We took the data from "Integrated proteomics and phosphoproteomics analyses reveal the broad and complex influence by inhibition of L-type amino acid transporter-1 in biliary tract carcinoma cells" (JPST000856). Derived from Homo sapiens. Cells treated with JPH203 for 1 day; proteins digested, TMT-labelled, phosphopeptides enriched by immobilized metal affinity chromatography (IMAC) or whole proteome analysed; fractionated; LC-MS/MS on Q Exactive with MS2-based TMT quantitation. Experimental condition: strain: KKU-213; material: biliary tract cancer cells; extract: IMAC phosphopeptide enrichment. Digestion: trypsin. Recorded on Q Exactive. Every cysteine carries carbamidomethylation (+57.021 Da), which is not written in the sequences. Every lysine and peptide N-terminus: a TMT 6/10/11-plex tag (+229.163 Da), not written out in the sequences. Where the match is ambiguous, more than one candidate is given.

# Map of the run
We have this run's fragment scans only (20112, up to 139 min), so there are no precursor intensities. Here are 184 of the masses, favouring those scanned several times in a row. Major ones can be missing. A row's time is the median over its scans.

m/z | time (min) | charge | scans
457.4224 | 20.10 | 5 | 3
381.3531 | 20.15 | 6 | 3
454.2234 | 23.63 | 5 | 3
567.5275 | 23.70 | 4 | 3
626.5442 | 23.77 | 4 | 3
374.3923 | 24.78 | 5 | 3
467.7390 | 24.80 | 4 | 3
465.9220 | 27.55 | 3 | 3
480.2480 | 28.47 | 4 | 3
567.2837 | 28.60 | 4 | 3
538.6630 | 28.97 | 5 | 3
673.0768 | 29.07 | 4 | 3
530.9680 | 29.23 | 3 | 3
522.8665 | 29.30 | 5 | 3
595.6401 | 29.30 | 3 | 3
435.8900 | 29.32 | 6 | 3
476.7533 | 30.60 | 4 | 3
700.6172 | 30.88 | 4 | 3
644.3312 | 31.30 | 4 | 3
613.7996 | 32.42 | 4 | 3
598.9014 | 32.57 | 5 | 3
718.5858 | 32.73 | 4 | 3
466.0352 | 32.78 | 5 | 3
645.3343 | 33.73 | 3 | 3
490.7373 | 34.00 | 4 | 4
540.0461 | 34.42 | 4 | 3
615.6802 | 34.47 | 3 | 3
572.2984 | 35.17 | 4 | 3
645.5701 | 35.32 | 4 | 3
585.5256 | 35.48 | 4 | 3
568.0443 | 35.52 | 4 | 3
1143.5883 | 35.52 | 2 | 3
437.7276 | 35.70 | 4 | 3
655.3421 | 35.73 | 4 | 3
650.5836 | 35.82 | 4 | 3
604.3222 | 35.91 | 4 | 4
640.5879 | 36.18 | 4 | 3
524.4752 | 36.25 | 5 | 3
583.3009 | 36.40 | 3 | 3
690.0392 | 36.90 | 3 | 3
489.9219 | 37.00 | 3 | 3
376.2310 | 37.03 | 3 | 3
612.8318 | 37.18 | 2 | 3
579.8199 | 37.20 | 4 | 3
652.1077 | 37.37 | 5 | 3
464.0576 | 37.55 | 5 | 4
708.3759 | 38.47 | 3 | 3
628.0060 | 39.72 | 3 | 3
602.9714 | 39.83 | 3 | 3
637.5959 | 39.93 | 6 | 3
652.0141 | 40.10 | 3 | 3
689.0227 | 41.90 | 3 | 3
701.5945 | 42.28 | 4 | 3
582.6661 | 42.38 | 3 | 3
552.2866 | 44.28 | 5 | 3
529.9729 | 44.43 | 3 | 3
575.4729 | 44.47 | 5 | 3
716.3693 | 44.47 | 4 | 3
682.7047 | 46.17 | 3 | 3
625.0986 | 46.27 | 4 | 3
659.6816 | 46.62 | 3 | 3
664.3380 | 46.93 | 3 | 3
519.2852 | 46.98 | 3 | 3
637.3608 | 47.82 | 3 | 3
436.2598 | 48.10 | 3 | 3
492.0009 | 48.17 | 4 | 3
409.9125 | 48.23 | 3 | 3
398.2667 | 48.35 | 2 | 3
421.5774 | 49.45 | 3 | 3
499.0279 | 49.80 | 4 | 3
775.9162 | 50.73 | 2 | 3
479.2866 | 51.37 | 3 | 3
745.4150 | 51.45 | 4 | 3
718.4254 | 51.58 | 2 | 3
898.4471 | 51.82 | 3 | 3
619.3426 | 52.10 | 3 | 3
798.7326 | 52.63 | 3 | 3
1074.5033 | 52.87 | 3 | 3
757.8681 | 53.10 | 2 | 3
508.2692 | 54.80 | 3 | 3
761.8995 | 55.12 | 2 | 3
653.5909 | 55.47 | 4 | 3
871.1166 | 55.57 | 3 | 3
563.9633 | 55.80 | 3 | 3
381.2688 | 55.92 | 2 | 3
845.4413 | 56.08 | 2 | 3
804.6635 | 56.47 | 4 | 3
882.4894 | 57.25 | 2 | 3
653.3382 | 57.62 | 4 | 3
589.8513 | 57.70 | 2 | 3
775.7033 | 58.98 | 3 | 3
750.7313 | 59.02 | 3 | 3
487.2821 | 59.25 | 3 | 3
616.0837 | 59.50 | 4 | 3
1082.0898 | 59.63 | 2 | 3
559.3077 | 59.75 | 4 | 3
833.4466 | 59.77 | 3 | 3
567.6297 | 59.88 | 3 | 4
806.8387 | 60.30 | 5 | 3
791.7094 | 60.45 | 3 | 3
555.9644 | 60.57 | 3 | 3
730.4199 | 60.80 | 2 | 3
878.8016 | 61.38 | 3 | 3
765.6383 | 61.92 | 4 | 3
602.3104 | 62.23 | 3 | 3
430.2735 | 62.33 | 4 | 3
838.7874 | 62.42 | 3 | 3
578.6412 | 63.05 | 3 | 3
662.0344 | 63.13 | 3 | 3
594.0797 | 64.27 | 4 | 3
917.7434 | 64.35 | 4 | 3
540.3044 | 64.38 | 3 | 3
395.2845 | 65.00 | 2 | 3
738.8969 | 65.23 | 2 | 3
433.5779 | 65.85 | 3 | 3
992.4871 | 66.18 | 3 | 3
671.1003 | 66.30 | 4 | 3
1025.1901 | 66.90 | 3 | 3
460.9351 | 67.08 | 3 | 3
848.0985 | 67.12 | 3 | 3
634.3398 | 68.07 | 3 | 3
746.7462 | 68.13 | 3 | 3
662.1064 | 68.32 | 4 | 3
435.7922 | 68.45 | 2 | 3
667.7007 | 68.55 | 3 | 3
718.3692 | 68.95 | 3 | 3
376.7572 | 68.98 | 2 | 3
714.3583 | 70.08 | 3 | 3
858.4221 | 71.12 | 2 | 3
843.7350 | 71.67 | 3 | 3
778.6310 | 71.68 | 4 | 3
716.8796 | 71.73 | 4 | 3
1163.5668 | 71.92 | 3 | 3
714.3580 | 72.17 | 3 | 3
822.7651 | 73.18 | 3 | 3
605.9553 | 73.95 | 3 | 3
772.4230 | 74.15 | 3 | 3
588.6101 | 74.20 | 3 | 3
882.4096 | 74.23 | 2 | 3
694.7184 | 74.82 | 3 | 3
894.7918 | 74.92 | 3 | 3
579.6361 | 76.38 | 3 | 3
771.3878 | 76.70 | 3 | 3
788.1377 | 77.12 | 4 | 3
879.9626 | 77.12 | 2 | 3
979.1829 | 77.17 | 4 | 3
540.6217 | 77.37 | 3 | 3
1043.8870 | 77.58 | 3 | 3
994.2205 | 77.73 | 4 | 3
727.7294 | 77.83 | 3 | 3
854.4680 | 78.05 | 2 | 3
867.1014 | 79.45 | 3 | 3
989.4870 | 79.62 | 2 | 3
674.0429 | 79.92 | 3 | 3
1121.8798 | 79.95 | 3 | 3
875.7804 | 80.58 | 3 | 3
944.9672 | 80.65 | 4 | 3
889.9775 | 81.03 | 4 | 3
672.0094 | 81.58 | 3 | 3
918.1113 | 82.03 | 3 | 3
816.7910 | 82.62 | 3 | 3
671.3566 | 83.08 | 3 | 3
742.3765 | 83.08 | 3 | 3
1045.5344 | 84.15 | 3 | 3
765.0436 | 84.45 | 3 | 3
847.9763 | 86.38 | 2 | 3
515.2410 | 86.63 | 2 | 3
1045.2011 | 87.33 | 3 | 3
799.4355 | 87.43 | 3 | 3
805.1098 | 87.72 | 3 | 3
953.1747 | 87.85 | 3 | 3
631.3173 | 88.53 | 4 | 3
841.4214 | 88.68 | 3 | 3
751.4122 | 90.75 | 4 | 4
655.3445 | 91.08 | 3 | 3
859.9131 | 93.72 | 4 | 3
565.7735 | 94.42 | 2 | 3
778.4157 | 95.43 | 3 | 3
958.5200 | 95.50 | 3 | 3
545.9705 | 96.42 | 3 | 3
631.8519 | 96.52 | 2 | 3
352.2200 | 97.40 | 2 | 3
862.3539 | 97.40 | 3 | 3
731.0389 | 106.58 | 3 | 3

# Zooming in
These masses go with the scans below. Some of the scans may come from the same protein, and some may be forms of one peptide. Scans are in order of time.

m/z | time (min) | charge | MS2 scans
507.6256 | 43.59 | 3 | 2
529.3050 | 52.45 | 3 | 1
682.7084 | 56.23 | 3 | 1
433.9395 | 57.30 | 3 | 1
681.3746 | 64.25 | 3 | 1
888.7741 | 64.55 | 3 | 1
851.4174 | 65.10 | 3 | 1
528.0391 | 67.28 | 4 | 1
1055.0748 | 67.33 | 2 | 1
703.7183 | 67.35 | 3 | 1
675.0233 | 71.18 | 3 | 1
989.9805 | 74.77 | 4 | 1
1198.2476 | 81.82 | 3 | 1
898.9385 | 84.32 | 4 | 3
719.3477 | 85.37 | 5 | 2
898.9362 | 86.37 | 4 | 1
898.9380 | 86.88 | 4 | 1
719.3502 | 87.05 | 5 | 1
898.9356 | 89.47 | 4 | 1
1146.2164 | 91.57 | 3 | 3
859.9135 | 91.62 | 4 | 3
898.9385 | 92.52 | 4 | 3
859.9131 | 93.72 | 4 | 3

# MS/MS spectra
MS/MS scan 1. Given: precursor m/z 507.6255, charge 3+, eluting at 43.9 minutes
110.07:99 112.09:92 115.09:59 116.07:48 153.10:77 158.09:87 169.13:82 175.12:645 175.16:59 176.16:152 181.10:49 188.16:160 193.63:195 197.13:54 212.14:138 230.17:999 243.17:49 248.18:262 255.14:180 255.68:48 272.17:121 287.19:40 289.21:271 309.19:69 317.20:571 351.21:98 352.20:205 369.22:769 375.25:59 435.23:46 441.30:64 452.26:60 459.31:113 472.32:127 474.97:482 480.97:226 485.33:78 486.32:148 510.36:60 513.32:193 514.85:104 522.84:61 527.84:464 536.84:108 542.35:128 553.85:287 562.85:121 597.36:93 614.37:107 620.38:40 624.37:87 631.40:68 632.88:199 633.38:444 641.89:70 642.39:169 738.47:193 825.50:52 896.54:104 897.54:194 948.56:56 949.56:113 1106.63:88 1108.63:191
Matched peaks:
mz,ion
230.17,tag ion
369.22,y3
175.12,y1
317.20,b1
474.97,p-H3PO4+++
527.84,b6-H3PO4++
553.85,y8-H3PO4++
289.21,a1
352.20,y3-NH3
513.32,b3
255.14,y2-NH3
486.32,b5++
272.17,y2
459.31,internal TK
614.37,b4
351.21,y3-H2O
112.09,immonium R-NH3
158.09,y1-NH3
169.13,internal PV-CO
485.33,a3
441.30,internal TK-H2O
452.26,y4-H3PO4
197.13,internal PV
Possible peptides:
* SPVTKT(ph)PPR: 0.99
From: Eukaryotic translation initiation factor 4E-binding protein 1 (EIF4EBP1, Q13541)

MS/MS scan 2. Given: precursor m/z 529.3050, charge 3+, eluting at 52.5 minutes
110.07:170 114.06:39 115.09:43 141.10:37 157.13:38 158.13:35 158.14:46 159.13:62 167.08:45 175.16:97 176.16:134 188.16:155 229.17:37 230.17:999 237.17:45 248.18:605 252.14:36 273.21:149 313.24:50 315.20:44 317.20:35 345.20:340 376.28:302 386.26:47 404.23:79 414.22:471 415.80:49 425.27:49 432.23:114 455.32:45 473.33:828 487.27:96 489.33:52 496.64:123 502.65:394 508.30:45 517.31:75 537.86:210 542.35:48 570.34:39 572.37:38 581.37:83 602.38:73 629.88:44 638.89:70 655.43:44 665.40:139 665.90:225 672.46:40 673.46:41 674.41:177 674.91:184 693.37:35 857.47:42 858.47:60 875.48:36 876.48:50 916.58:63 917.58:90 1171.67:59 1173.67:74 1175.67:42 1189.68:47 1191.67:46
Matched peaks:
mz,ion
230.17,tag ion
473.33,y2
414.22,b2-H3PO4
345.20,b1
376.28,y1
537.86,y5++
496.64,p-H3PO4+++
602.38,internal PFK
489.33,y4++
415.80,y3++
237.17,y2++
455.32,y2-H2O
508.30,b5-H3PO4++
572.37,y6-H3PO4++
317.20,a1
Possible peptides:
* DS(ph)PFKPK: 0.99
From: Retinoblastoma-binding protein 5 (RBBP5, Q15291)

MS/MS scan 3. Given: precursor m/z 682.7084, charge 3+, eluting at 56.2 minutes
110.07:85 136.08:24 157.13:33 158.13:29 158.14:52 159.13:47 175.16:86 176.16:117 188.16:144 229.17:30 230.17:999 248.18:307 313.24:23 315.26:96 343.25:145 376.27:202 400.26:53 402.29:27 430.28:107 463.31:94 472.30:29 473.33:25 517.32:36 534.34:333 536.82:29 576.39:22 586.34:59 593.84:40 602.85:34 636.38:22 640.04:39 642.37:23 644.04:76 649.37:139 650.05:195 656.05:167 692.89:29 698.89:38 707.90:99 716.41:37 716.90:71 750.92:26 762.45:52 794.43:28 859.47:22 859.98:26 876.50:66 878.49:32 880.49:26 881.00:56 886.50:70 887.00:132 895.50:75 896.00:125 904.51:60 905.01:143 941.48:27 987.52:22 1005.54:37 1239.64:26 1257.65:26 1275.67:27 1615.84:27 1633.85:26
Matched peaks:
mz,ion
230.17,tag ion
534.34,y3
376.27,y1
650.05,p-H3PO4+++
343.25,b1
649.37,y4
430.28,b2
707.90,b9-H3PO4++
315.26,a1
463.31,y2
876.50,y6
586.34,b4-H3PO4
762.45,y5
593.84,b7-H3PO4++
716.41,y9-H3PO4++
1005.54,y7
517.32,b3
536.82,b6-H3PO4++
472.30,b5-H3PO4++
402.29,a2
859.47,y6-NH3
987.52,y7-H2O
Possible peptides:
* LSSS(ph)KENLDASK: 0.95
From: Ubiquitin carboxyl-terminal hydrolase 32 (USP32, Q8NFA0)

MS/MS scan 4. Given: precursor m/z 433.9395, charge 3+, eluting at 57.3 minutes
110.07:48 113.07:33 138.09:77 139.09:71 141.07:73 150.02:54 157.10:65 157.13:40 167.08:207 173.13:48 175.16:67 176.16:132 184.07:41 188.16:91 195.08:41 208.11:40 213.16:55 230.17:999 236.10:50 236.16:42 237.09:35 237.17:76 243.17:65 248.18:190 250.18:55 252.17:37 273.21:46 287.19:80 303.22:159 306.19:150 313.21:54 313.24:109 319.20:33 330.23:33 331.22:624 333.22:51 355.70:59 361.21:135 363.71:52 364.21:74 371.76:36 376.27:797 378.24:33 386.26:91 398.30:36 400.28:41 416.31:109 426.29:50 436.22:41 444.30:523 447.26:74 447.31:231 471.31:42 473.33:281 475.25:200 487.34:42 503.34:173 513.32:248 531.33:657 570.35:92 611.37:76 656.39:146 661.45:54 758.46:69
Matched peaks:
mz,ion
230.17,tag ion
376.27,y1
473.33,y2
513.32,y3-NH3
287.19,b1
237.17,y2++
758.46,y5
471.31,b3
400.28,b2
Possible peptides:
* GLAALDGPK: 0.98
From: Cytochrome P450 4X1 (CYP4X1, Q8N118)

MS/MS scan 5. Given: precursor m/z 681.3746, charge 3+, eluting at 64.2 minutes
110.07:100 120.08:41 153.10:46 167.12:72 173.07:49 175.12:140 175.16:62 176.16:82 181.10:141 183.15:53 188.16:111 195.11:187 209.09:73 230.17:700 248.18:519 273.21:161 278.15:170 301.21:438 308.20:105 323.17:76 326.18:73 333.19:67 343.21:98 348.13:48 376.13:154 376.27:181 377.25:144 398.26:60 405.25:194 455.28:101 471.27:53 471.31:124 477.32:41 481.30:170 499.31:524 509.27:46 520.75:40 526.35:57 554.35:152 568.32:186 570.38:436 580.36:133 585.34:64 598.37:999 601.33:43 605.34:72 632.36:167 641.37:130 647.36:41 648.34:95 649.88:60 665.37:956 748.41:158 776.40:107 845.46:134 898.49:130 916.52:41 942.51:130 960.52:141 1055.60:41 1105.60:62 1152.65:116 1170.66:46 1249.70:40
Matched peaks:
mz,ion
598.37,b4
665.37,y6
230.17,tag ion
499.31,b3
301.21,b1
570.38,a4
405.25,internal PPPL
195.11,internal PP
568.32,y5
481.30,b3-H2O
273.21,a1
748.41,y7-H3PO4
376.13,internal PPT(ph)
175.12,y1
845.46,y8-H3PO4
580.36,b4-H2O
942.51,y9-H3PO4
471.31,a3
1152.65,y11-H3PO4
308.20,internal PPL
343.21,y3
648.34,y6-NH3
323.17,internal PPQ
326.18,y3-NH3
167.12,internal PP-CO
333.19,y6++
398.26,b2
471.27,y4
1055.60,y10-H3PO4
520.75,y9++
1249.70,y12-H3PO4
Possible peptides:
* APTVPPPLPPT(ph)PPQPAR: 0.99
From: SH3 domain-binding protein 1 (SH3BP1, Q9Y3L3)

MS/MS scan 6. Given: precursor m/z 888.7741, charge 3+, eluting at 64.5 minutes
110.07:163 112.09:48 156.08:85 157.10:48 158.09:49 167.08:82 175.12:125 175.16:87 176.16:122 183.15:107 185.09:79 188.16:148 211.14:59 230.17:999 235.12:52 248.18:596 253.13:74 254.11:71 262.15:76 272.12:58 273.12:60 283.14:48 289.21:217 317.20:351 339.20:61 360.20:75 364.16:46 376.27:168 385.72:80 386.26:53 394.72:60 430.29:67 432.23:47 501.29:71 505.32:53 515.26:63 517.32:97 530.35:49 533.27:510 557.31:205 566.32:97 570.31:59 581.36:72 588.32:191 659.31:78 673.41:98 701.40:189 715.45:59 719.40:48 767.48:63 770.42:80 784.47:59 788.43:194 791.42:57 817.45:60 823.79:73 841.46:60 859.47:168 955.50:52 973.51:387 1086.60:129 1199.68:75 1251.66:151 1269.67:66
Matched peaks:
mz,ion
230.17,tag ion
533.27,y5
973.51,b8
317.20,b1
289.21,a1
557.31,y9-H3PO4++
788.43,b6
588.32,b4
701.40,b5
859.47,b7
1086.60,b9
175.12,y1
673.41,a5
167.08,internal PS-H2O
770.42,b6-H2O
185.09,internal PS
659.31,y7-H3PO4
262.15,y2
1199.68,b10
501.29,b3
254.11,internal PSS-H2O
515.26,y5-H2O
273.12,internal SAN
841.46,b7-H2O
570.31,b4-H2O
272.12,internal PSS
386.26,a2
955.50,b8-H2O
158.09,y1-NH3
157.10,internal PS-CO
112.09,immonium R-NH3
Possible peptides:
* SPSSLSANIISS(ph)PKGS(ph)PSSSR: 0.85
* SPSSLSANIIS(ph)SPKGS(ph)PSSSR: 0.10
Too few site-determining ions to place the modification firmly.
From: Ubiquitin carboxyl-terminal hydrolase 32 (USP32, Q8NFA0)

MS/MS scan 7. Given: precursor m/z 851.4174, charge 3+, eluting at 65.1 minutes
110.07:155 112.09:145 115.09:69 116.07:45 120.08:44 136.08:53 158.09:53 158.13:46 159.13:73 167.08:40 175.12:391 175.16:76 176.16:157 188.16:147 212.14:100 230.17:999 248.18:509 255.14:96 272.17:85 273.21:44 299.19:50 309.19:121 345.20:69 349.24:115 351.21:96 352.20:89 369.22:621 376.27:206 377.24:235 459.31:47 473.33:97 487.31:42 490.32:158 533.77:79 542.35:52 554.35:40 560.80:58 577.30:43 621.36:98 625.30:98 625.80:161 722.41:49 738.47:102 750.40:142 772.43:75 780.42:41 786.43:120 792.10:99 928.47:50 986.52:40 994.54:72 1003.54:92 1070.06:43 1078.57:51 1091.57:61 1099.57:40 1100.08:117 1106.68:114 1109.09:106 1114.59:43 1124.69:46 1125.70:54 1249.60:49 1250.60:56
Matched peaks:
mz,ion
230.17,tag ion
369.22,y3
175.12,y1
377.24,b1
625.80,b8-H3PO4++ isotope
490.32,b2
112.09,immonium R-NH3
750.40,b4
349.24,a1
1106.68,y8-H3PO4
621.36,b3
625.30,b8-H3PO4++
255.14,y2-NH3
351.21,y3-H2O
352.20,y3-NH3
272.17,y2
533.77,b6++
1250.60,b8-H3PO4 isotope
158.09,y1-NH3
722.41,a4
1249.60,b8-H3PO4
120.08,immonium F
Possible peptides:
* FLMECRNS(ph)PVTKT(ph)PPR isolated at M+1: 0.80
* FLMECRNS(ph)PVT(ph)KTPPR isolated at M+1: 0.15
Too few site-determining ions to place the modification firmly.
From: Eukaryotic translation initiation factor 4E-binding protein 1 (EIF4EBP1, Q13541)

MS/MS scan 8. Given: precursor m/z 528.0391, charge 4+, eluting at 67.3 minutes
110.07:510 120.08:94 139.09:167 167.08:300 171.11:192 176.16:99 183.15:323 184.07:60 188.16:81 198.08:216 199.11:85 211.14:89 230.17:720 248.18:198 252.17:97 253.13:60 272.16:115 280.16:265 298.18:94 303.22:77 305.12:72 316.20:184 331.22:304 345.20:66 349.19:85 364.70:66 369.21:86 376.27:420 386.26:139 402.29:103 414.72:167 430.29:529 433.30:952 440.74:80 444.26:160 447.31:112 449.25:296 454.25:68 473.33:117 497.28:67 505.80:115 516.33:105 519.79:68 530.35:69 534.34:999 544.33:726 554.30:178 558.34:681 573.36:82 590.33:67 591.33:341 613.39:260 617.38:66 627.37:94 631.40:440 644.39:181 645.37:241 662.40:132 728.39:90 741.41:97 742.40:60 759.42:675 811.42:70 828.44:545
Matched peaks:
mz,ion
534.34,y3
433.30,y2
230.17,tag ion
558.34,b3
759.42,b5
828.44,b6-H3PO4
430.29,b2
631.40,y4
376.27,y1
183.15,internal PI-CO
331.22,b1
280.16,internal PIS-H2O
613.39,y4-H2O
645.37,b4
171.11,internal PT-CO
316.20,y4++
272.16,internal ISA
516.33,y3-H2O
402.29,a2
741.41,b5-H2O
627.37,b4-H2O
298.18,internal PIS
211.14,internal PI
369.21,internal PISA
199.11,internal PT
303.22,a1
530.35,a3
617.38,a4
742.40,b5-NH3
Possible peptides:
* TVQSNS(ph)PISALAPTGK: 0.99
From: Vesicle-associated membrane protein-associated protein B/C (VAPB, O95292)

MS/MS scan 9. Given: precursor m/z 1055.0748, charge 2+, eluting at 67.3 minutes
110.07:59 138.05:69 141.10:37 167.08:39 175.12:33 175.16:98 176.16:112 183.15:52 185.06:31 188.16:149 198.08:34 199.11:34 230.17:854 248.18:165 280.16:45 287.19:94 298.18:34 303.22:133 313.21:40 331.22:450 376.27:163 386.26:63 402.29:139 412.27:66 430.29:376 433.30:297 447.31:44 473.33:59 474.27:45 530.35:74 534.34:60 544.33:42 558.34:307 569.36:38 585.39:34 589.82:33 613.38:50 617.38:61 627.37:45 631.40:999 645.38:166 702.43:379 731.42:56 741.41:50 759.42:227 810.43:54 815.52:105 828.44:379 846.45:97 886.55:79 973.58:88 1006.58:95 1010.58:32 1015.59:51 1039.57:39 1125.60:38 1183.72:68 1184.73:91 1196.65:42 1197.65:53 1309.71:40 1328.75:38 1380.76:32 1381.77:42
Same neutral mass as scan 8, at another charge and at about the same time. Shared peaks include that scan's b2, b3, b4, b5, y1, y2, y3 and y4.
Matched peaks:
mz,ion
631.40,y4
230.17,tag ion
331.22,b1
702.43,y5
828.44,b6-H3PO4
430.29,b2
558.34,b3
433.30,y2
759.42,b5
645.38,b4
376.27,y1
402.29,a2
303.22,a1
815.52,y6
1184.73,y10 isotope
973.58,y8
886.55,y7
530.35,a3
1183.72,y10
412.27,b2-H2O
617.38,a4
534.34,y3
731.42,a5
1197.65,b10-H3PO4 isotope
613.38,y4-H2O
741.41,b5-H2O
280.16,internal PIS-H2O
627.37,b4-H2O
1381.77,b12-H3PO4 isotope
1196.65,b10-H3PO4
1125.60,b9-H3PO4
199.11,internal PT
298.18,internal PIS
1380.76,b12-H3PO4
Possible peptides:
* TVQSNS(ph)PISALAPTGK: 0.99
From: Vesicle-associated membrane protein-associated protein B/C (VAPB, O95292)

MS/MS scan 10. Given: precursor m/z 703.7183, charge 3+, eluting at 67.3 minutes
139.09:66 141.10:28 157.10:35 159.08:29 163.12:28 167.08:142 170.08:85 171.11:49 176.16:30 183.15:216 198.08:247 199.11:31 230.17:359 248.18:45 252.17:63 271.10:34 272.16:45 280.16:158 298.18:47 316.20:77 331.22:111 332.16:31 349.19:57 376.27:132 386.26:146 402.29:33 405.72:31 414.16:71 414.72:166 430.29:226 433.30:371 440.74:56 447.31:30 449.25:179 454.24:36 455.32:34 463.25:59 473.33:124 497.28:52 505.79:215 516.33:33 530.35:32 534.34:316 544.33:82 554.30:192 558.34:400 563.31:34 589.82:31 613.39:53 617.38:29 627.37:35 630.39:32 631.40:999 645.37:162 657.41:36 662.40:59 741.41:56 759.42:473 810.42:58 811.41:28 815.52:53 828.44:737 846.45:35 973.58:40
The same neutral mass as scan 9, in a different charge state and at about the same time. The peaks in common include that scan's b4, b5, y1, y2, y3, y4, y6 and y8.
Matched peaks:
mz,ion
631.40,y4
828.44,b6-H3PO4
759.42,b5
558.34,b3
433.30,y2
230.17,tag ion
534.34,y3
430.29,b2
645.37,b4
280.16,internal PIS-H2O
376.27,y1
331.22,b1
316.20,y4++
741.41,b5-H2O
613.39,y4-H2O
815.52,y6
171.11,internal PT-CO
298.18,internal PIS
272.16,internal ISA
973.58,y8
627.37,b4-H2O
516.33,y3-H2O
402.29,a2
530.35,a3
199.11,internal PT
617.38,a4
159.08,internal SA
Possible peptides:
* TVQSNS(ph)PISALAPTGK: 0.99
From: Vesicle-associated membrane protein-associated protein B/C (VAPB, O95292)

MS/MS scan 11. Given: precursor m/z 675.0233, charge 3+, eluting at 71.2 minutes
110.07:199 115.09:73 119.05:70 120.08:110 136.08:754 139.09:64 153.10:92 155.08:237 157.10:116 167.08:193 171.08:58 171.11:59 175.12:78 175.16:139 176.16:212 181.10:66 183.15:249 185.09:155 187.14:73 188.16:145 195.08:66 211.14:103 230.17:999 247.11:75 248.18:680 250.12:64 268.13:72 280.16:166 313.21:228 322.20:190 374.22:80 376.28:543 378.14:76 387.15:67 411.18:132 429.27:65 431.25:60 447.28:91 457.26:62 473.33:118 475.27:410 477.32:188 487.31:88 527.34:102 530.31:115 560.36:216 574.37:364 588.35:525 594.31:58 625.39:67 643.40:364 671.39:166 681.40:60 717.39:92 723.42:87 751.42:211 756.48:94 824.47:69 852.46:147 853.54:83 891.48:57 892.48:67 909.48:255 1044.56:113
Matched peaks:
mz,ion
230.17,tag ion
136.08,immonium Y
376.28,y1
588.35,b4
475.27,b3
574.37,y3
643.40,y4-H3PO4
909.48,b7
560.36,a4
751.42,b5
322.20,y4-H3PO4++
477.32,y2
852.46,b6
756.48,y5-H3PO4
447.28,a3
723.42,a5
853.54,y6-H3PO4
374.22,b2
378.14,internal PLS(ph)
824.47,a6
457.26,b3-H2O
891.48,b7-H2O
Possible peptides:
* GSTIYTGYPLS(ph)PTK: 0.99
From: Homeodomain-interacting protein kinase 1 (HIPK1, Q86Z02)

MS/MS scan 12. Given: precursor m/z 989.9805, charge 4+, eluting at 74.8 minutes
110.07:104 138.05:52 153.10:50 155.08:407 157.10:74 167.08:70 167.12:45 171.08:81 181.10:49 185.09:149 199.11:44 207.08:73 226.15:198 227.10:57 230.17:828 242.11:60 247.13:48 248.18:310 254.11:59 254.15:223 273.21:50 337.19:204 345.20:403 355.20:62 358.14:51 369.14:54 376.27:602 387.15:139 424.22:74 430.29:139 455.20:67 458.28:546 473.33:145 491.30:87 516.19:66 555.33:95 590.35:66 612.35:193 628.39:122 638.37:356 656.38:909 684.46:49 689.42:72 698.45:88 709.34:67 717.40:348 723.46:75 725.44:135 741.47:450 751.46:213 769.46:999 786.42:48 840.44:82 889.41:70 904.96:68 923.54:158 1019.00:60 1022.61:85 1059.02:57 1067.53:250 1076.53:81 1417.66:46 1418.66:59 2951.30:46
Matched peaks:
mz,ion
769.46,b5
656.38,b4
230.17,tag ion
376.27,y1
458.28,b2
741.47,a5
155.08,internal PG
345.20,b1
638.37,b4-H2O
717.40,y4
1067.53,y17-H3PO4++
254.15,internal PGV
751.46,b5-H2O
923.54,b7
185.09,internal SP
387.15,internal PSSD
430.29,a2
628.39,a4
110.07,immonium H
555.33,b3
491.30,y2
1022.61,b8
840.44,y13-H3PO4++
157.10,internal GV
167.08,internal SP-H2O
904.96,y14-H3PO4++
455.20,internal EPPM
516.19,internal PSSDE
355.20,internal PGVT
1019.00,y16-H3PO4++
227.10,internal EP
358.14,internal PME
181.10,internal PT-H2O
786.42,y5-H3PO4
199.11,internal PT
Possible peptides:
* DLPTIPGVTSPSSDEPPMEASQSHLRNS(ph)PEDK: 0.75
* DLPTIPGVTSPSSDEPPMEASQS(ph)HLRNSPEDK: 0.10
* DLPTIPGVTSPSSDEPPMEAS(ph)QSHLRNSPEDK: 0.05
Too few site-determining ions to place the modification firmly.
From: Eukaryotic translation initiation factor 4E-binding protein 1 (EIF4EBP1, Q13541)

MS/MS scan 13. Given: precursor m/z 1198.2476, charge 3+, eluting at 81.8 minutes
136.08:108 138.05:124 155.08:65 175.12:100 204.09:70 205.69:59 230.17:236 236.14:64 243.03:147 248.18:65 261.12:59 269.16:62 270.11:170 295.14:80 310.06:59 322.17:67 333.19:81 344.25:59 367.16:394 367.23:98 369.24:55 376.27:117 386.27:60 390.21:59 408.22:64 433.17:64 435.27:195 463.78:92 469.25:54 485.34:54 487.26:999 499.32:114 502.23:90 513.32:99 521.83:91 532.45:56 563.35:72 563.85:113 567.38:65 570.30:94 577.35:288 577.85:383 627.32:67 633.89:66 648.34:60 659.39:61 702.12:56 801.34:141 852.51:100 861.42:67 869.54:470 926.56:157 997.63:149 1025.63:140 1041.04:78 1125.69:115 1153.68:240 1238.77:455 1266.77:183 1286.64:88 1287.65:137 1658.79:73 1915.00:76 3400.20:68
Matched peaks:
mz,ion
487.26,y5
869.54,b6
1238.77,a10
367.16,internal PPGD
577.85,b9++ isotope
577.35,b9++
1153.68,b9
230.17,tag ion
435.27,b6++
1266.77,b10
270.11,internal PGD
926.56,b7
997.63,a8
1025.63,b8
1125.69,a9
136.08,immonium Y
175.12,y1
852.51,b6-NH3
513.32,b8++
570.30,y6-H3PO4
463.78,b7++
1286.64,b23-H2O++
333.19,y3
633.89,b10++
567.38,b3-NH3
155.08,internal PG
386.27,b1
390.21,y4
369.24,b5-NH3++
485.34,b2
469.25,y5-H2O
Possible peptides:
* RVVLGDGVQLPPGDY(ph)STTPGGTLFSTT(ph)PGGTR: 0.15
* RVVLGDGVQLPPGDYSTTPGGTLFS(ph)TT(ph)PGGTR: 0.15
* RVVLGDGVQLPPGDYSTT(ph)PGGTLFSTT(ph)PGGTR: 0.15
* RVVLGDGVQLPPGDYSTTPGGTLFST(ph)T(ph)PGGTR: 0.10
Too few site-determining ions to place the modification firmly.
From: Eukaryotic translation initiation factor 4E-binding protein 1 (EIF4EBP1, Q13541), if the peptide is right

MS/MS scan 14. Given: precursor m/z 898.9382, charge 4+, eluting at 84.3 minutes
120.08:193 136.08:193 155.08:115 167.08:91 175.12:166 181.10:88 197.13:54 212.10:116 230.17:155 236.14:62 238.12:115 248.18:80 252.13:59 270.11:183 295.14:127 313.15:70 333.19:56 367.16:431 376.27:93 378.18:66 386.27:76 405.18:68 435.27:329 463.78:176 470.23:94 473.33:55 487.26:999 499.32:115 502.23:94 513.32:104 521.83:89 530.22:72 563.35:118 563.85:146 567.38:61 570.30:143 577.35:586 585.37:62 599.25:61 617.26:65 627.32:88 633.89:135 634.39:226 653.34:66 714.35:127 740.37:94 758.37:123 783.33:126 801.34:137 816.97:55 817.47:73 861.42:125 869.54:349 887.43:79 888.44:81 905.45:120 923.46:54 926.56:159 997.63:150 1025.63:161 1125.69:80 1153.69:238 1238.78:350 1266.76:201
Matched peaks:
mz,ion
487.26,y5
577.35,b9++
367.16,internal PPGD
1238.78,a10
869.54,b6
435.27,b6++
1153.69,b9
1266.76,b10
120.08,immonium F
136.08,immonium Y
270.11,internal PGD
463.78,b7++
175.12,y1
1025.63,b8
926.56,b7
230.17,tag ion
997.63,a8
570.30,y6-H3PO4
633.89,b10++
758.37,y8-H3PO4
905.45,y9-H3PO4
212.10,internal PGG
155.08,internal PG
513.32,b8++
470.23,y5-NH3
1125.69,a9
386.27,b1
817.47,b14++ isotope
530.22,internal PPGDY
313.15,internal PGGT
617.26,internal PPGDYS
567.38,b3-NH3
252.13,internal PPG
333.19,y3
816.97,b14++
Possible peptides:
* RVVLGDGVQLPPGDYSTT(ph)PGGTLFSTT(ph)PGGTR: 0.35
* RVVLGDGVQLPPGDY(ph)STTPGGTLFSTT(ph)PGGTR: 0.15
* RVVLGDGVQLPPGDYS(ph)TTPGGTLFSTT(ph)PGGTR: 0.10
* RVVLGDGVQLPPGDYSTTPGGT(ph)LFSTT(ph)PGGTR: 0.10
Too few site-determining ions to place the modification firmly.
From: Eukaryotic translation initiation factor 4E-binding protein 1 (EIF4EBP1, Q13541), if the peptide is right

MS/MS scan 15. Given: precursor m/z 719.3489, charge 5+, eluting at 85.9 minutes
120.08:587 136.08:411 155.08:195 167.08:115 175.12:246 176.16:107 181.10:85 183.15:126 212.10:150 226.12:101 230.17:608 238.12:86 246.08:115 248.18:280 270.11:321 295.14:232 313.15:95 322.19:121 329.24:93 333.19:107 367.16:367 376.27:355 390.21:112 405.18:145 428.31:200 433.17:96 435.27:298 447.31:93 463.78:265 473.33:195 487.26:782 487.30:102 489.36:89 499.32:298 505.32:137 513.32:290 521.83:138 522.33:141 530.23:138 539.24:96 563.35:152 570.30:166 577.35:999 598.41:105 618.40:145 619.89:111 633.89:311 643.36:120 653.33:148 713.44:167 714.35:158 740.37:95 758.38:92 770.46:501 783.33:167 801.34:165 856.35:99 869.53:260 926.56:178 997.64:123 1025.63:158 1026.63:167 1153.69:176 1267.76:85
Matched peaks:
mz,ion
577.35,b9++
487.26,y5
230.17,tag ion
120.08,immonium F
136.08,immonium Y
367.16,internal PPGD
270.11,internal PGD
633.89,b10++
435.27,b6++
513.32,b8++
463.78,b7++
869.53,b6
175.12,y1
155.08,internal PG
926.56,b7
1153.69,b9
1026.63,b8 isotope
570.30,y6-H3PO4
1025.63,b8
212.10,internal PGG
530.23,internal PPGDY
997.64,a8
390.21,y4
333.19,y3
856.35,y8
433.17,internal PGDY
313.15,internal PGGT
758.38,y8-H3PO4
Possible peptides:
* RVVLGDGVQLPPGDYSTT(ph)PGGTLFSTT(ph)PGGTR: 0.30
* RVVLGDGVQLPPGDY(ph)STTPGGTLFSTT(ph)PGGTR: 0.20
* RVVLGDGVQLPPGDYS(ph)TTPGGTLFSTT(ph)PGGTR: 0.15
* RVVLGDGVQLPPGDYSTTPGGT(ph)LFSTT(ph)PGGTR: 0.10
Too few site-determining ions to place the modification firmly.
From: Eukaryotic translation initiation factor 4E-binding protein 1 (EIF4EBP1, Q13541), if the peptide is right

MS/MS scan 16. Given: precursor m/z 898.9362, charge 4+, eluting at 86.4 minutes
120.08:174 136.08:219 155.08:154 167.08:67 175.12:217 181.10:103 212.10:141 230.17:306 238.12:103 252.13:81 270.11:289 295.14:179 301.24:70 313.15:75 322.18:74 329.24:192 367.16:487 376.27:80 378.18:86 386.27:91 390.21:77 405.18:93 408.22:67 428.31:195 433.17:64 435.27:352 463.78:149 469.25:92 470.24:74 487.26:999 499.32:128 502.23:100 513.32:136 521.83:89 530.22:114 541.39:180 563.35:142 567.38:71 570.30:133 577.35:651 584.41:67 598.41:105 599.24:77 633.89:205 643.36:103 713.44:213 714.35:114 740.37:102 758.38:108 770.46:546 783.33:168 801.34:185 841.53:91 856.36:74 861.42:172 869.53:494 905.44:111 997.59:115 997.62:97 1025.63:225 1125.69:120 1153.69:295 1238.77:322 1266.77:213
Matched peaks:
mz,ion
487.26,y5
577.35,b9++
869.53,b6
367.16,internal PPGD
435.27,b6++
1238.77,a10
230.17,tag ion
1153.69,b9
270.11,internal PGD
1025.63,b8
136.08,immonium Y
175.12,y1
1266.77,b10
633.89,b10++
120.08,immonium F
155.08,internal PG
463.78,b7++
212.10,internal PGG
513.32,b8++
570.30,y6-H3PO4
1125.69,a9
530.22,internal PPGDY
905.44,y9-H3PO4
758.38,y8-H3PO4
469.25,y5-H2O
386.27,b1
252.13,internal PPG
390.21,y4
313.15,internal PGGT
470.24,y5-NH3
856.36,y8
567.38,b3-NH3
584.41,b3
433.17,internal PGDY
Possible peptides:
* RVVLGDGVQLPPGDYSTT(ph)PGGTLFSTT(ph)PGGTR: 0.30
* RVVLGDGVQLPPGDY(ph)STTPGGTLFSTT(ph)PGGTR: 0.15
* RVVLGDGVQLPPGDYS(ph)TTPGGTLFSTT(ph)PGGTR: 0.15
* RVVLGDGVQLPPGDYSTTPGGT(ph)LFSTT(ph)PGGTR: 0.10
Too few site-determining ions to place the modification firmly.
From: Eukaryotic translation initiation factor 4E-binding protein 1 (EIF4EBP1, Q13541), if the peptide is right

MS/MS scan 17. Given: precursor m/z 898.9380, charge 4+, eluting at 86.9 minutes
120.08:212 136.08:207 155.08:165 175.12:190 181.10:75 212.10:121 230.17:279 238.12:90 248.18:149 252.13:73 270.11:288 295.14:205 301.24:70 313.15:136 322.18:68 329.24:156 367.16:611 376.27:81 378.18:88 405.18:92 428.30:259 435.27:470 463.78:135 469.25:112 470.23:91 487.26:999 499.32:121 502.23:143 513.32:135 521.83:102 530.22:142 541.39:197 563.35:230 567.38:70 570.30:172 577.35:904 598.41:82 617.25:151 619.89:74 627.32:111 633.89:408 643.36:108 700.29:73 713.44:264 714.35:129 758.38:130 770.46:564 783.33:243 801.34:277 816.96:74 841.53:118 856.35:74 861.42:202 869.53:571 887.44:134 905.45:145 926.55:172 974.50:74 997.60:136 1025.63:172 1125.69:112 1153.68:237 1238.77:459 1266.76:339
Matched peaks:
mz,ion
487.26,y5
577.35,b9++
367.16,internal PPGD
869.53,b6
435.27,b6++
1238.77,a10
633.89,b10++
1266.76,b10
270.11,internal PGD
230.17,tag ion
1153.68,b9
120.08,immonium F
136.08,immonium Y
175.12,y1
570.30,y6-H3PO4
926.55,b7
1025.63,b8
155.08,internal PG
617.25,internal PPGDYS
905.45,y9-H3PO4
530.22,internal PPGDY
313.15,internal PGGT
463.78,b7++
513.32,b8++
758.38,y8-H3PO4
212.10,internal PGG
469.25,y5-H2O
1125.69,a9
470.23,y5-NH3
856.35,y8
816.96,b14++
252.13,internal PPG
567.38,b3-NH3
Possible peptides:
* RVVLGDGVQLPPGDYSTT(ph)PGGTLFSTT(ph)PGGTR: 0.35
* RVVLGDGVQLPPGDYS(ph)TTPGGTLFSTT(ph)PGGTR: 0.15
* RVVLGDGVQLPPGDY(ph)STTPGGTLFSTT(ph)PGGTR: 0.15
* RVVLGDGVQLPPGDYST(ph)TPGGTLFSTT(ph)PGGTR: 0.10
Too few site-determining ions to place the modification firmly.
From: Eukaryotic translation initiation factor 4E-binding protein 1 (EIF4EBP1, Q13541), if the peptide is right

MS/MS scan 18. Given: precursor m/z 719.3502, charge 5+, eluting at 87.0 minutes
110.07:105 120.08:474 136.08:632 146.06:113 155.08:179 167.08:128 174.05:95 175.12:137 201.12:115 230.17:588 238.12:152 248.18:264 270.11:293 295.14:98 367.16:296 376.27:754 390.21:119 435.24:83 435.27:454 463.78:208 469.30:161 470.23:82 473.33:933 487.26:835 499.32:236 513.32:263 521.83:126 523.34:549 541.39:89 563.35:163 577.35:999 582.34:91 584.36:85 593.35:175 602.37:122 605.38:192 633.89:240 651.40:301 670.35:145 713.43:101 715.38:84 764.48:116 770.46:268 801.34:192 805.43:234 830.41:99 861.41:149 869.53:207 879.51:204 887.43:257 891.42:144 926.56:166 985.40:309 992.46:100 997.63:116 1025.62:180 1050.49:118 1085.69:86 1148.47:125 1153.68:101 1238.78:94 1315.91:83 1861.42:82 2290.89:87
Matched peaks:
mz,ion
577.35,b9++
487.26,y5
136.08,immonium Y
230.17,tag ion
120.08,immonium F
435.27,b6++
985.40,y9-H3PO4
367.16,internal PPGD
270.11,internal PGD
513.32,b8++
633.89,b10++
463.78,b7++
869.53,b6
1025.62,b8
926.56,b7
175.12,y1
390.21,y4
997.63,a8
1153.68,b9
470.23,y5-NH3
Possible peptides:
* RVVLGDGVQLPPGDYSTTPGGTLFS(ph)TT(ph)PGGTR: 0.30
* RVVLGDGVQLPPGDYSTTPGGTLFST(ph)T(ph)PGGTR: 0.20
* RVVLGDGVQLPPGDYSTTPGGTLFS(ph)T(ph)TPGGTR: 0.10
Too few site-determining ions to place the modification firmly.
From: Eukaryotic translation initiation factor 4E-binding protein 1 (EIF4EBP1, Q13541), if the peptide is right

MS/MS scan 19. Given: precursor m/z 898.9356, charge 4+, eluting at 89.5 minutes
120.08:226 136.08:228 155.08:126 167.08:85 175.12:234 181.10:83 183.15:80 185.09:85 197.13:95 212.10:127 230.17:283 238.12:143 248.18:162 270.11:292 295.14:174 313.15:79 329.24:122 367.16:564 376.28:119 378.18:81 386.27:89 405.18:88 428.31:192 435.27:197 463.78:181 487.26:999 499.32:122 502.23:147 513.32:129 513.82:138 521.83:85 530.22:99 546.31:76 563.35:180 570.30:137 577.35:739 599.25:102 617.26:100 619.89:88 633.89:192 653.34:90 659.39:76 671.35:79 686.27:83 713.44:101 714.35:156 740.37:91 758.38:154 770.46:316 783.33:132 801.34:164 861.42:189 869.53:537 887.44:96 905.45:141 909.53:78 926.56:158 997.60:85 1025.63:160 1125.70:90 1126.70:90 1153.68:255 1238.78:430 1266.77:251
Matched peaks:
mz,ion
487.26,y5
577.35,b9++
367.16,internal PPGD
869.53,b6
1238.78,a10
270.11,internal PGD
230.17,tag ion
1153.68,b9
1266.77,b10
175.12,y1
136.08,immonium Y
120.08,immonium F
435.27,b6++
633.89,b10++
463.78,b7++
1025.63,b8
926.56,b7
758.38,y8-H3PO4
905.45,y9-H3PO4
513.82,b8++ isotope
570.30,y6-H3PO4
513.32,b8++
212.10,internal PGG
155.08,internal PG
617.26,internal PPGDYS
530.22,internal PPGDY
1126.70,a9 isotope
1125.70,a9
386.27,b1
313.15,internal PGGT
671.35,y7-H3PO4
909.53,b7-NH3
Possible peptides:
* RVVLGDGVQLPPGDYSTT(ph)PGGTLFSTT(ph)PGGTR: 0.35
* RVVLGDGVQLPPGDYS(ph)TTPGGTLFSTT(ph)PGGTR: 0.15
* RVVLGDGVQLPPGDY(ph)STTPGGTLFSTT(ph)PGGTR: 0.15
* RVVLGDGVQLPPGDYSTTPGGT(ph)LFSTT(ph)PGGTR: 0.10
Too few site-determining ions to place the modification firmly.
From: Eukaryotic translation initiation factor 4E-binding protein 1 (EIF4EBP1, Q13541), if the peptide is right

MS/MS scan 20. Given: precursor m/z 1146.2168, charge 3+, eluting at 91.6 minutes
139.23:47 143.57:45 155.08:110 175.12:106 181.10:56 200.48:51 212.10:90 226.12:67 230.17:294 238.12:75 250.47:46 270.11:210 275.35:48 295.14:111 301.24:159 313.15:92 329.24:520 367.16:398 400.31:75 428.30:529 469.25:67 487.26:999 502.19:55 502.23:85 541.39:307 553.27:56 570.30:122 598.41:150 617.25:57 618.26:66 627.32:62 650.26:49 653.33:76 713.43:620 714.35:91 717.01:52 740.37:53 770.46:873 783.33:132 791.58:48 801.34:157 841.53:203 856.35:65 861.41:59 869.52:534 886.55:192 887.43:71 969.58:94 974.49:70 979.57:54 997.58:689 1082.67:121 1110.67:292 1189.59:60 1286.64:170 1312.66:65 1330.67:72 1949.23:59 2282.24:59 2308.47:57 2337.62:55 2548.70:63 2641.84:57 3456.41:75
Matched peaks:
mz,ion
487.26,y5
770.46,b6
997.58,b8
713.43,b5
869.52,b7
428.30,b2
329.24,b1
367.16,internal PPGD
541.39,b3
230.17,tag ion
1110.67,b9
270.11,internal PGD
841.53,a7
301.24,a1
598.41,b4
570.30,y6-H3PO4
1082.67,a9
155.08,internal PG
175.12,y1
969.58,a8
313.15,internal PGGT
212.10,internal PGG
400.31,a2
1330.67,y14-H3PO4
469.25,y5-H2O
856.35,y8
617.25,internal PPGDYS
979.57,b8-H2O
650.26,y6-H2O
Possible peptides:
* VVLGDGVQLPPGDYSTT(ph)PGGTLFSTT(ph)PGGTR: 0.35
* VVLGDGVQLPPGDY(ph)STTPGGTLFSTT(ph)PGGTR: 0.25
* VVLGDGVQLPPGDYS(ph)TTPGGTLFSTT(ph)PGGTR: 0.10
* VVLGDGVQLPPGDYST(ph)TPGGTLFSTT(ph)PGGTR: 0.10
Too few site-determining ions to place the modification firmly.
From: Eukaryotic translation initiation factor 4E-binding protein 1 (EIF4EBP1, Q13541)

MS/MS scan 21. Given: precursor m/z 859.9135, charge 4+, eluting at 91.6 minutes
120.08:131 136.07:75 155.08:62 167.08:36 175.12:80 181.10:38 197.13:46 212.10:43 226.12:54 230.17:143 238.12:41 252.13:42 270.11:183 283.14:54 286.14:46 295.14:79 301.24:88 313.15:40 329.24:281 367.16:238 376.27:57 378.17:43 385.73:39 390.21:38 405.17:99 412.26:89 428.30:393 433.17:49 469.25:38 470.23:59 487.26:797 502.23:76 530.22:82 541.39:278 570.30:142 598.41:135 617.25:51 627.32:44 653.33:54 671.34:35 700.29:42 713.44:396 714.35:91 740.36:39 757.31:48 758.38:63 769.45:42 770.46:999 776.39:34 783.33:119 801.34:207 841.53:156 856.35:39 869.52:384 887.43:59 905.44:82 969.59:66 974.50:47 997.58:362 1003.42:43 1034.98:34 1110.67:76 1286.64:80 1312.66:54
Matched peaks:
mz,ion
770.46,b6
487.26,y5
713.44,b5
428.30,b2
869.52,b7
997.58,b8
329.24,b1
541.39,b3
367.16,internal PPGD
270.11,internal PGD
841.53,a7
230.17,tag ion
570.30,y6-H3PO4
598.41,b4
120.08,immonium F
301.24,a1
530.22,internal PPGDY
905.44,y9-H3PO4
175.12,y1
1110.67,b9
136.07,immonium Y
969.59,a8
758.38,y8-H3PO4
155.08,internal PG
470.23,y5-NH3
617.25,internal PPGDYS
433.17,internal PGDY
286.14,internal LGD
1003.42,y9
212.10,internal PGG
252.13,internal PPG
313.15,internal PGGT
856.35,y8
469.25,y5-H2O
390.21,y4
671.34,y7-H3PO4
Possible peptides:
* VVLGDGVQLPPGDYSTT(ph)PGGTLFSTT(ph)PGGTR: 0.50
* VVLGDGVQLPPGDYSTTPGGT(ph)LFSTT(ph)PGGTR: 0.15
* VVLGDGVQLPPGDYST(ph)TPGGTLFSTT(ph)PGGTR: 0.10
* VVLGDGVQLPPGDYS(ph)TTPGGTLFSTT(ph)PGGTR: 0.10
Too few site-determining ions to place the modification firmly.
From: Eukaryotic translation initiation factor 4E-binding protein 1 (EIF4EBP1, Q13541)

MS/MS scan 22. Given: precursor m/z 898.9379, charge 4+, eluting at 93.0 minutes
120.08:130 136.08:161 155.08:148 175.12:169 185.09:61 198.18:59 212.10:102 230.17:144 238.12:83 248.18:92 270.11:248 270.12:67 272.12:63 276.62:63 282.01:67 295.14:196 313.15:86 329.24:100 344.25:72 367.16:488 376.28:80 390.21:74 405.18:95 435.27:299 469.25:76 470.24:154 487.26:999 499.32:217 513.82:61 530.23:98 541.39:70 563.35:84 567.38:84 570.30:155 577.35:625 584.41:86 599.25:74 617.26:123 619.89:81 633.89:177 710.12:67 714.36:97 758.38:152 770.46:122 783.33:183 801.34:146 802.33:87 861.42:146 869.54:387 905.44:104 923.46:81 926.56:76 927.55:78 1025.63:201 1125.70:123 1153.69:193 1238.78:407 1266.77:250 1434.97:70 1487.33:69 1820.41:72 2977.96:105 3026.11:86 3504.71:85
Matched peaks:
mz,ion
487.26,y5
577.35,b9++
367.16,internal PPGD
1238.78,a10
869.54,b6
435.27,b6++
1266.77,b10
270.11,internal PGD
1025.63,b8
1153.69,b9
633.89,b10++
175.12,y1
136.08,immonium Y
570.30,y6-H3PO4
470.24,y5-NH3
758.38,y8-H3PO4
155.08,internal PG
230.17,tag ion
120.08,immonium F
617.26,internal PPGDYS
905.44,y9-H3PO4
212.10,internal PGG
530.23,internal PPGDY
584.41,b3
313.15,internal PGGT
567.38,b3-NH3
926.56,b7
469.25,y5-H2O
390.21,y4
272.12,internal DGV
Possible peptides:
* RVVLGDGVQLPPGDYSTT(ph)PGGTLFSTT(ph)PGGTR: 0.30
* RVVLGDGVQLPPGDY(ph)STTPGGTLFSTT(ph)PGGTR: 0.15
* RVVLGDGVQLPPGDYS(ph)TTPGGTLFSTT(ph)PGGTR: 0.15
* RVVLGDGVQLPPGDYSTTPGGT(ph)LFSTT(ph)PGGTR: 0.10
Too few site-determining ions to place the modification firmly.
From: Eukaryotic translation initiation factor 4E-binding protein 1 (EIF4EBP1, Q13541), if the peptide is right

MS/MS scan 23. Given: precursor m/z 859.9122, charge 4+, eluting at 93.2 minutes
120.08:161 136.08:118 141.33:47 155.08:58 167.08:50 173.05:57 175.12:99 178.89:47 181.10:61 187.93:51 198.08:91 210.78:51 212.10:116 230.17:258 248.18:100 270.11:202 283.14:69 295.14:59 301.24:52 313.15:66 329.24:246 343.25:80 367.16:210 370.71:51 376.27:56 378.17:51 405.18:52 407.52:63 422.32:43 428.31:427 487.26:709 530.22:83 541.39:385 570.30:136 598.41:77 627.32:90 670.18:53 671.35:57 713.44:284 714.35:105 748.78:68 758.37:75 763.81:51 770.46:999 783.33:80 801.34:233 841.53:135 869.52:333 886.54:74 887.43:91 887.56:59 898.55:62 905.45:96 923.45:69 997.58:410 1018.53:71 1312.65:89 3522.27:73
Matched peaks:
mz,ion
770.46,b6
487.26,y5
428.31,b2
997.58,b8
541.39,b3
869.52,b7
713.44,b5
230.17,tag ion
329.24,b1
367.16,internal PPGD
270.11,internal PGD
120.08,immonium F
570.30,y6-H3PO4
841.53,a7
136.08,immonium Y
212.10,internal PGG
175.12,y1
905.45,y9-H3PO4
530.22,internal PPGDY
598.41,b4
758.37,y8-H3PO4
1018.53,y10-H3PO4
313.15,internal PGGT
155.08,internal PG
173.05,internal GD
671.35,y7-H3PO4
301.24,a1
Possible peptides:
* VVLGDGVQLPPGDYSTT(ph)PGGTLFSTT(ph)PGGTR: 0.50
* VVLGDGVQLPPGDYSTTPGGT(ph)LFSTT(ph)PGGTR: 0.20
* VVLGDGVQLPPGDY(ph)STTPGGTLFSTT(ph)PGGTR: 0.10
* VVLGDGVQLPPGDYS(ph)TTPGGTLFSTT(ph)PGGTR: 0.10
Too few site-determining ions to place the modification firmly.
From: Eukaryotic translation initiation factor 4E-binding protein 1 (EIF4EBP1, Q13541)

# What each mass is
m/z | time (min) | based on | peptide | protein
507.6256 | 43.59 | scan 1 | SPVTKT(ph)PPR | EIF4EBP1
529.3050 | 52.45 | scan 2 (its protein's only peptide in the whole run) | DS(ph)PFKPK | RBBP5 (rests on one peptide)
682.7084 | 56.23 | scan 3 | LSSS(ph)KENLDASK | USP32
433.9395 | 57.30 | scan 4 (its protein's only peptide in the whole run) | GLAALDGPK | CYP4X1 (rests on one peptide)
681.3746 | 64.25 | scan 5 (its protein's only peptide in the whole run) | APTVPPPLPPT(ph)PPQPAR | SH3BP1 (rests on one peptide)
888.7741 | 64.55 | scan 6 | SPSSLSANIISS(ph)PKGS(ph)PSSSR (site uncertain) | USP32
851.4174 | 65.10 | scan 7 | FLMECRNS(ph)PVTKT(ph)PPR isolated at M+1 (site uncertain) | EIF4EBP1
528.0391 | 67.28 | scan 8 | TVQSNS(ph)PISALAPTGK | VAPB
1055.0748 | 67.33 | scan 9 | TVQSNS(ph)PISALAPTGK | VAPB
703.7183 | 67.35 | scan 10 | TVQSNS(ph)PISALAPTGK | VAPB
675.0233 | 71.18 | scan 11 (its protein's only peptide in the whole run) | GSTIYTGYPLS(ph)PTK | HIPK1 (rests on one peptide)
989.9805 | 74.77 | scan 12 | DLPTIPGVTSPSSDEPPMEASQSHLRNS(ph)PEDK (site uncertain) | EIF4EBP1
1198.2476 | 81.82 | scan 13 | RVVLGDGVQLPPGDY(ph)STTPGGTLFSTT(ph)PGGTR (only a guess) | EIF4EBP1, if the peptide is right
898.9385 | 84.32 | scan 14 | RVVLGDGVQLPPGDYSTT(ph)PGGTLFSTT(ph)PGGTR (only a guess) | EIF4EBP1, if the peptide is right
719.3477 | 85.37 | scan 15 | RVVLGDGVQLPPGDYSTT(ph)PGGTLFSTT(ph)PGGTR (only a guess) | EIF4EBP1, if the peptide is right
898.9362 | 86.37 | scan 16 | RVVLGDGVQLPPGDYSTT(ph)PGGTLFSTT(ph)PGGTR (only a guess) | EIF4EBP1, if the peptide is right
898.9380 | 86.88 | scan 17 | RVVLGDGVQLPPGDYSTT(ph)PGGTLFSTT(ph)PGGTR (only a guess) | EIF4EBP1, if the peptide is right
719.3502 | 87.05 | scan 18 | RVVLGDGVQLPPGDYSTTPGGTLFS(ph)TT(ph)PGGTR (only a guess) | EIF4EBP1, if the peptide is right
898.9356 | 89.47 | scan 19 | RVVLGDGVQLPPGDYSTT(ph)PGGTLFSTT(ph)PGGTR (only a guess) | EIF4EBP1, if the peptide is right
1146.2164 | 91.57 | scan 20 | VVLGDGVQLPPGDYSTT(ph)PGGTLFSTT(ph)PGGTR (site uncertain) | EIF4EBP1
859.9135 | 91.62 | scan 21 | VVLGDGVQLPPGDYSTT(ph)PGGTLFSTT(ph)PGGTR (site uncertain) | EIF4EBP1
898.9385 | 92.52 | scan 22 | RVVLGDGVQLPPGDYSTT(ph)PGGTLFSTT(ph)PGGTR (only a guess) | EIF4EBP1, if the peptide is right
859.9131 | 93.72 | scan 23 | VVLGDGVQLPPGDYSTT(ph)PGGTLFSTT(ph)PGGTR (site uncertain) | EIF4EBP1

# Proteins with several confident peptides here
- Scans 1, 7, 12, 20, 21 and 23: 4 peptides of Eukaryotic translation initiation factor 4E-binding protein 1 (EIF4EBP1, Q13541). These scans cover residues 21-51 and 58-105 of its 118 residues. Scans 13, 14, 15, 16, 17, 18, 19 and 22 may belong here too.
- Scans 3 and 6: 2 peptides of Ubiquitin carboxyl-terminal hydrolase 32 (USP32, Q8NFA0). These scans cover residues 1361-1381 and 1420-1431 of its 1604 residues.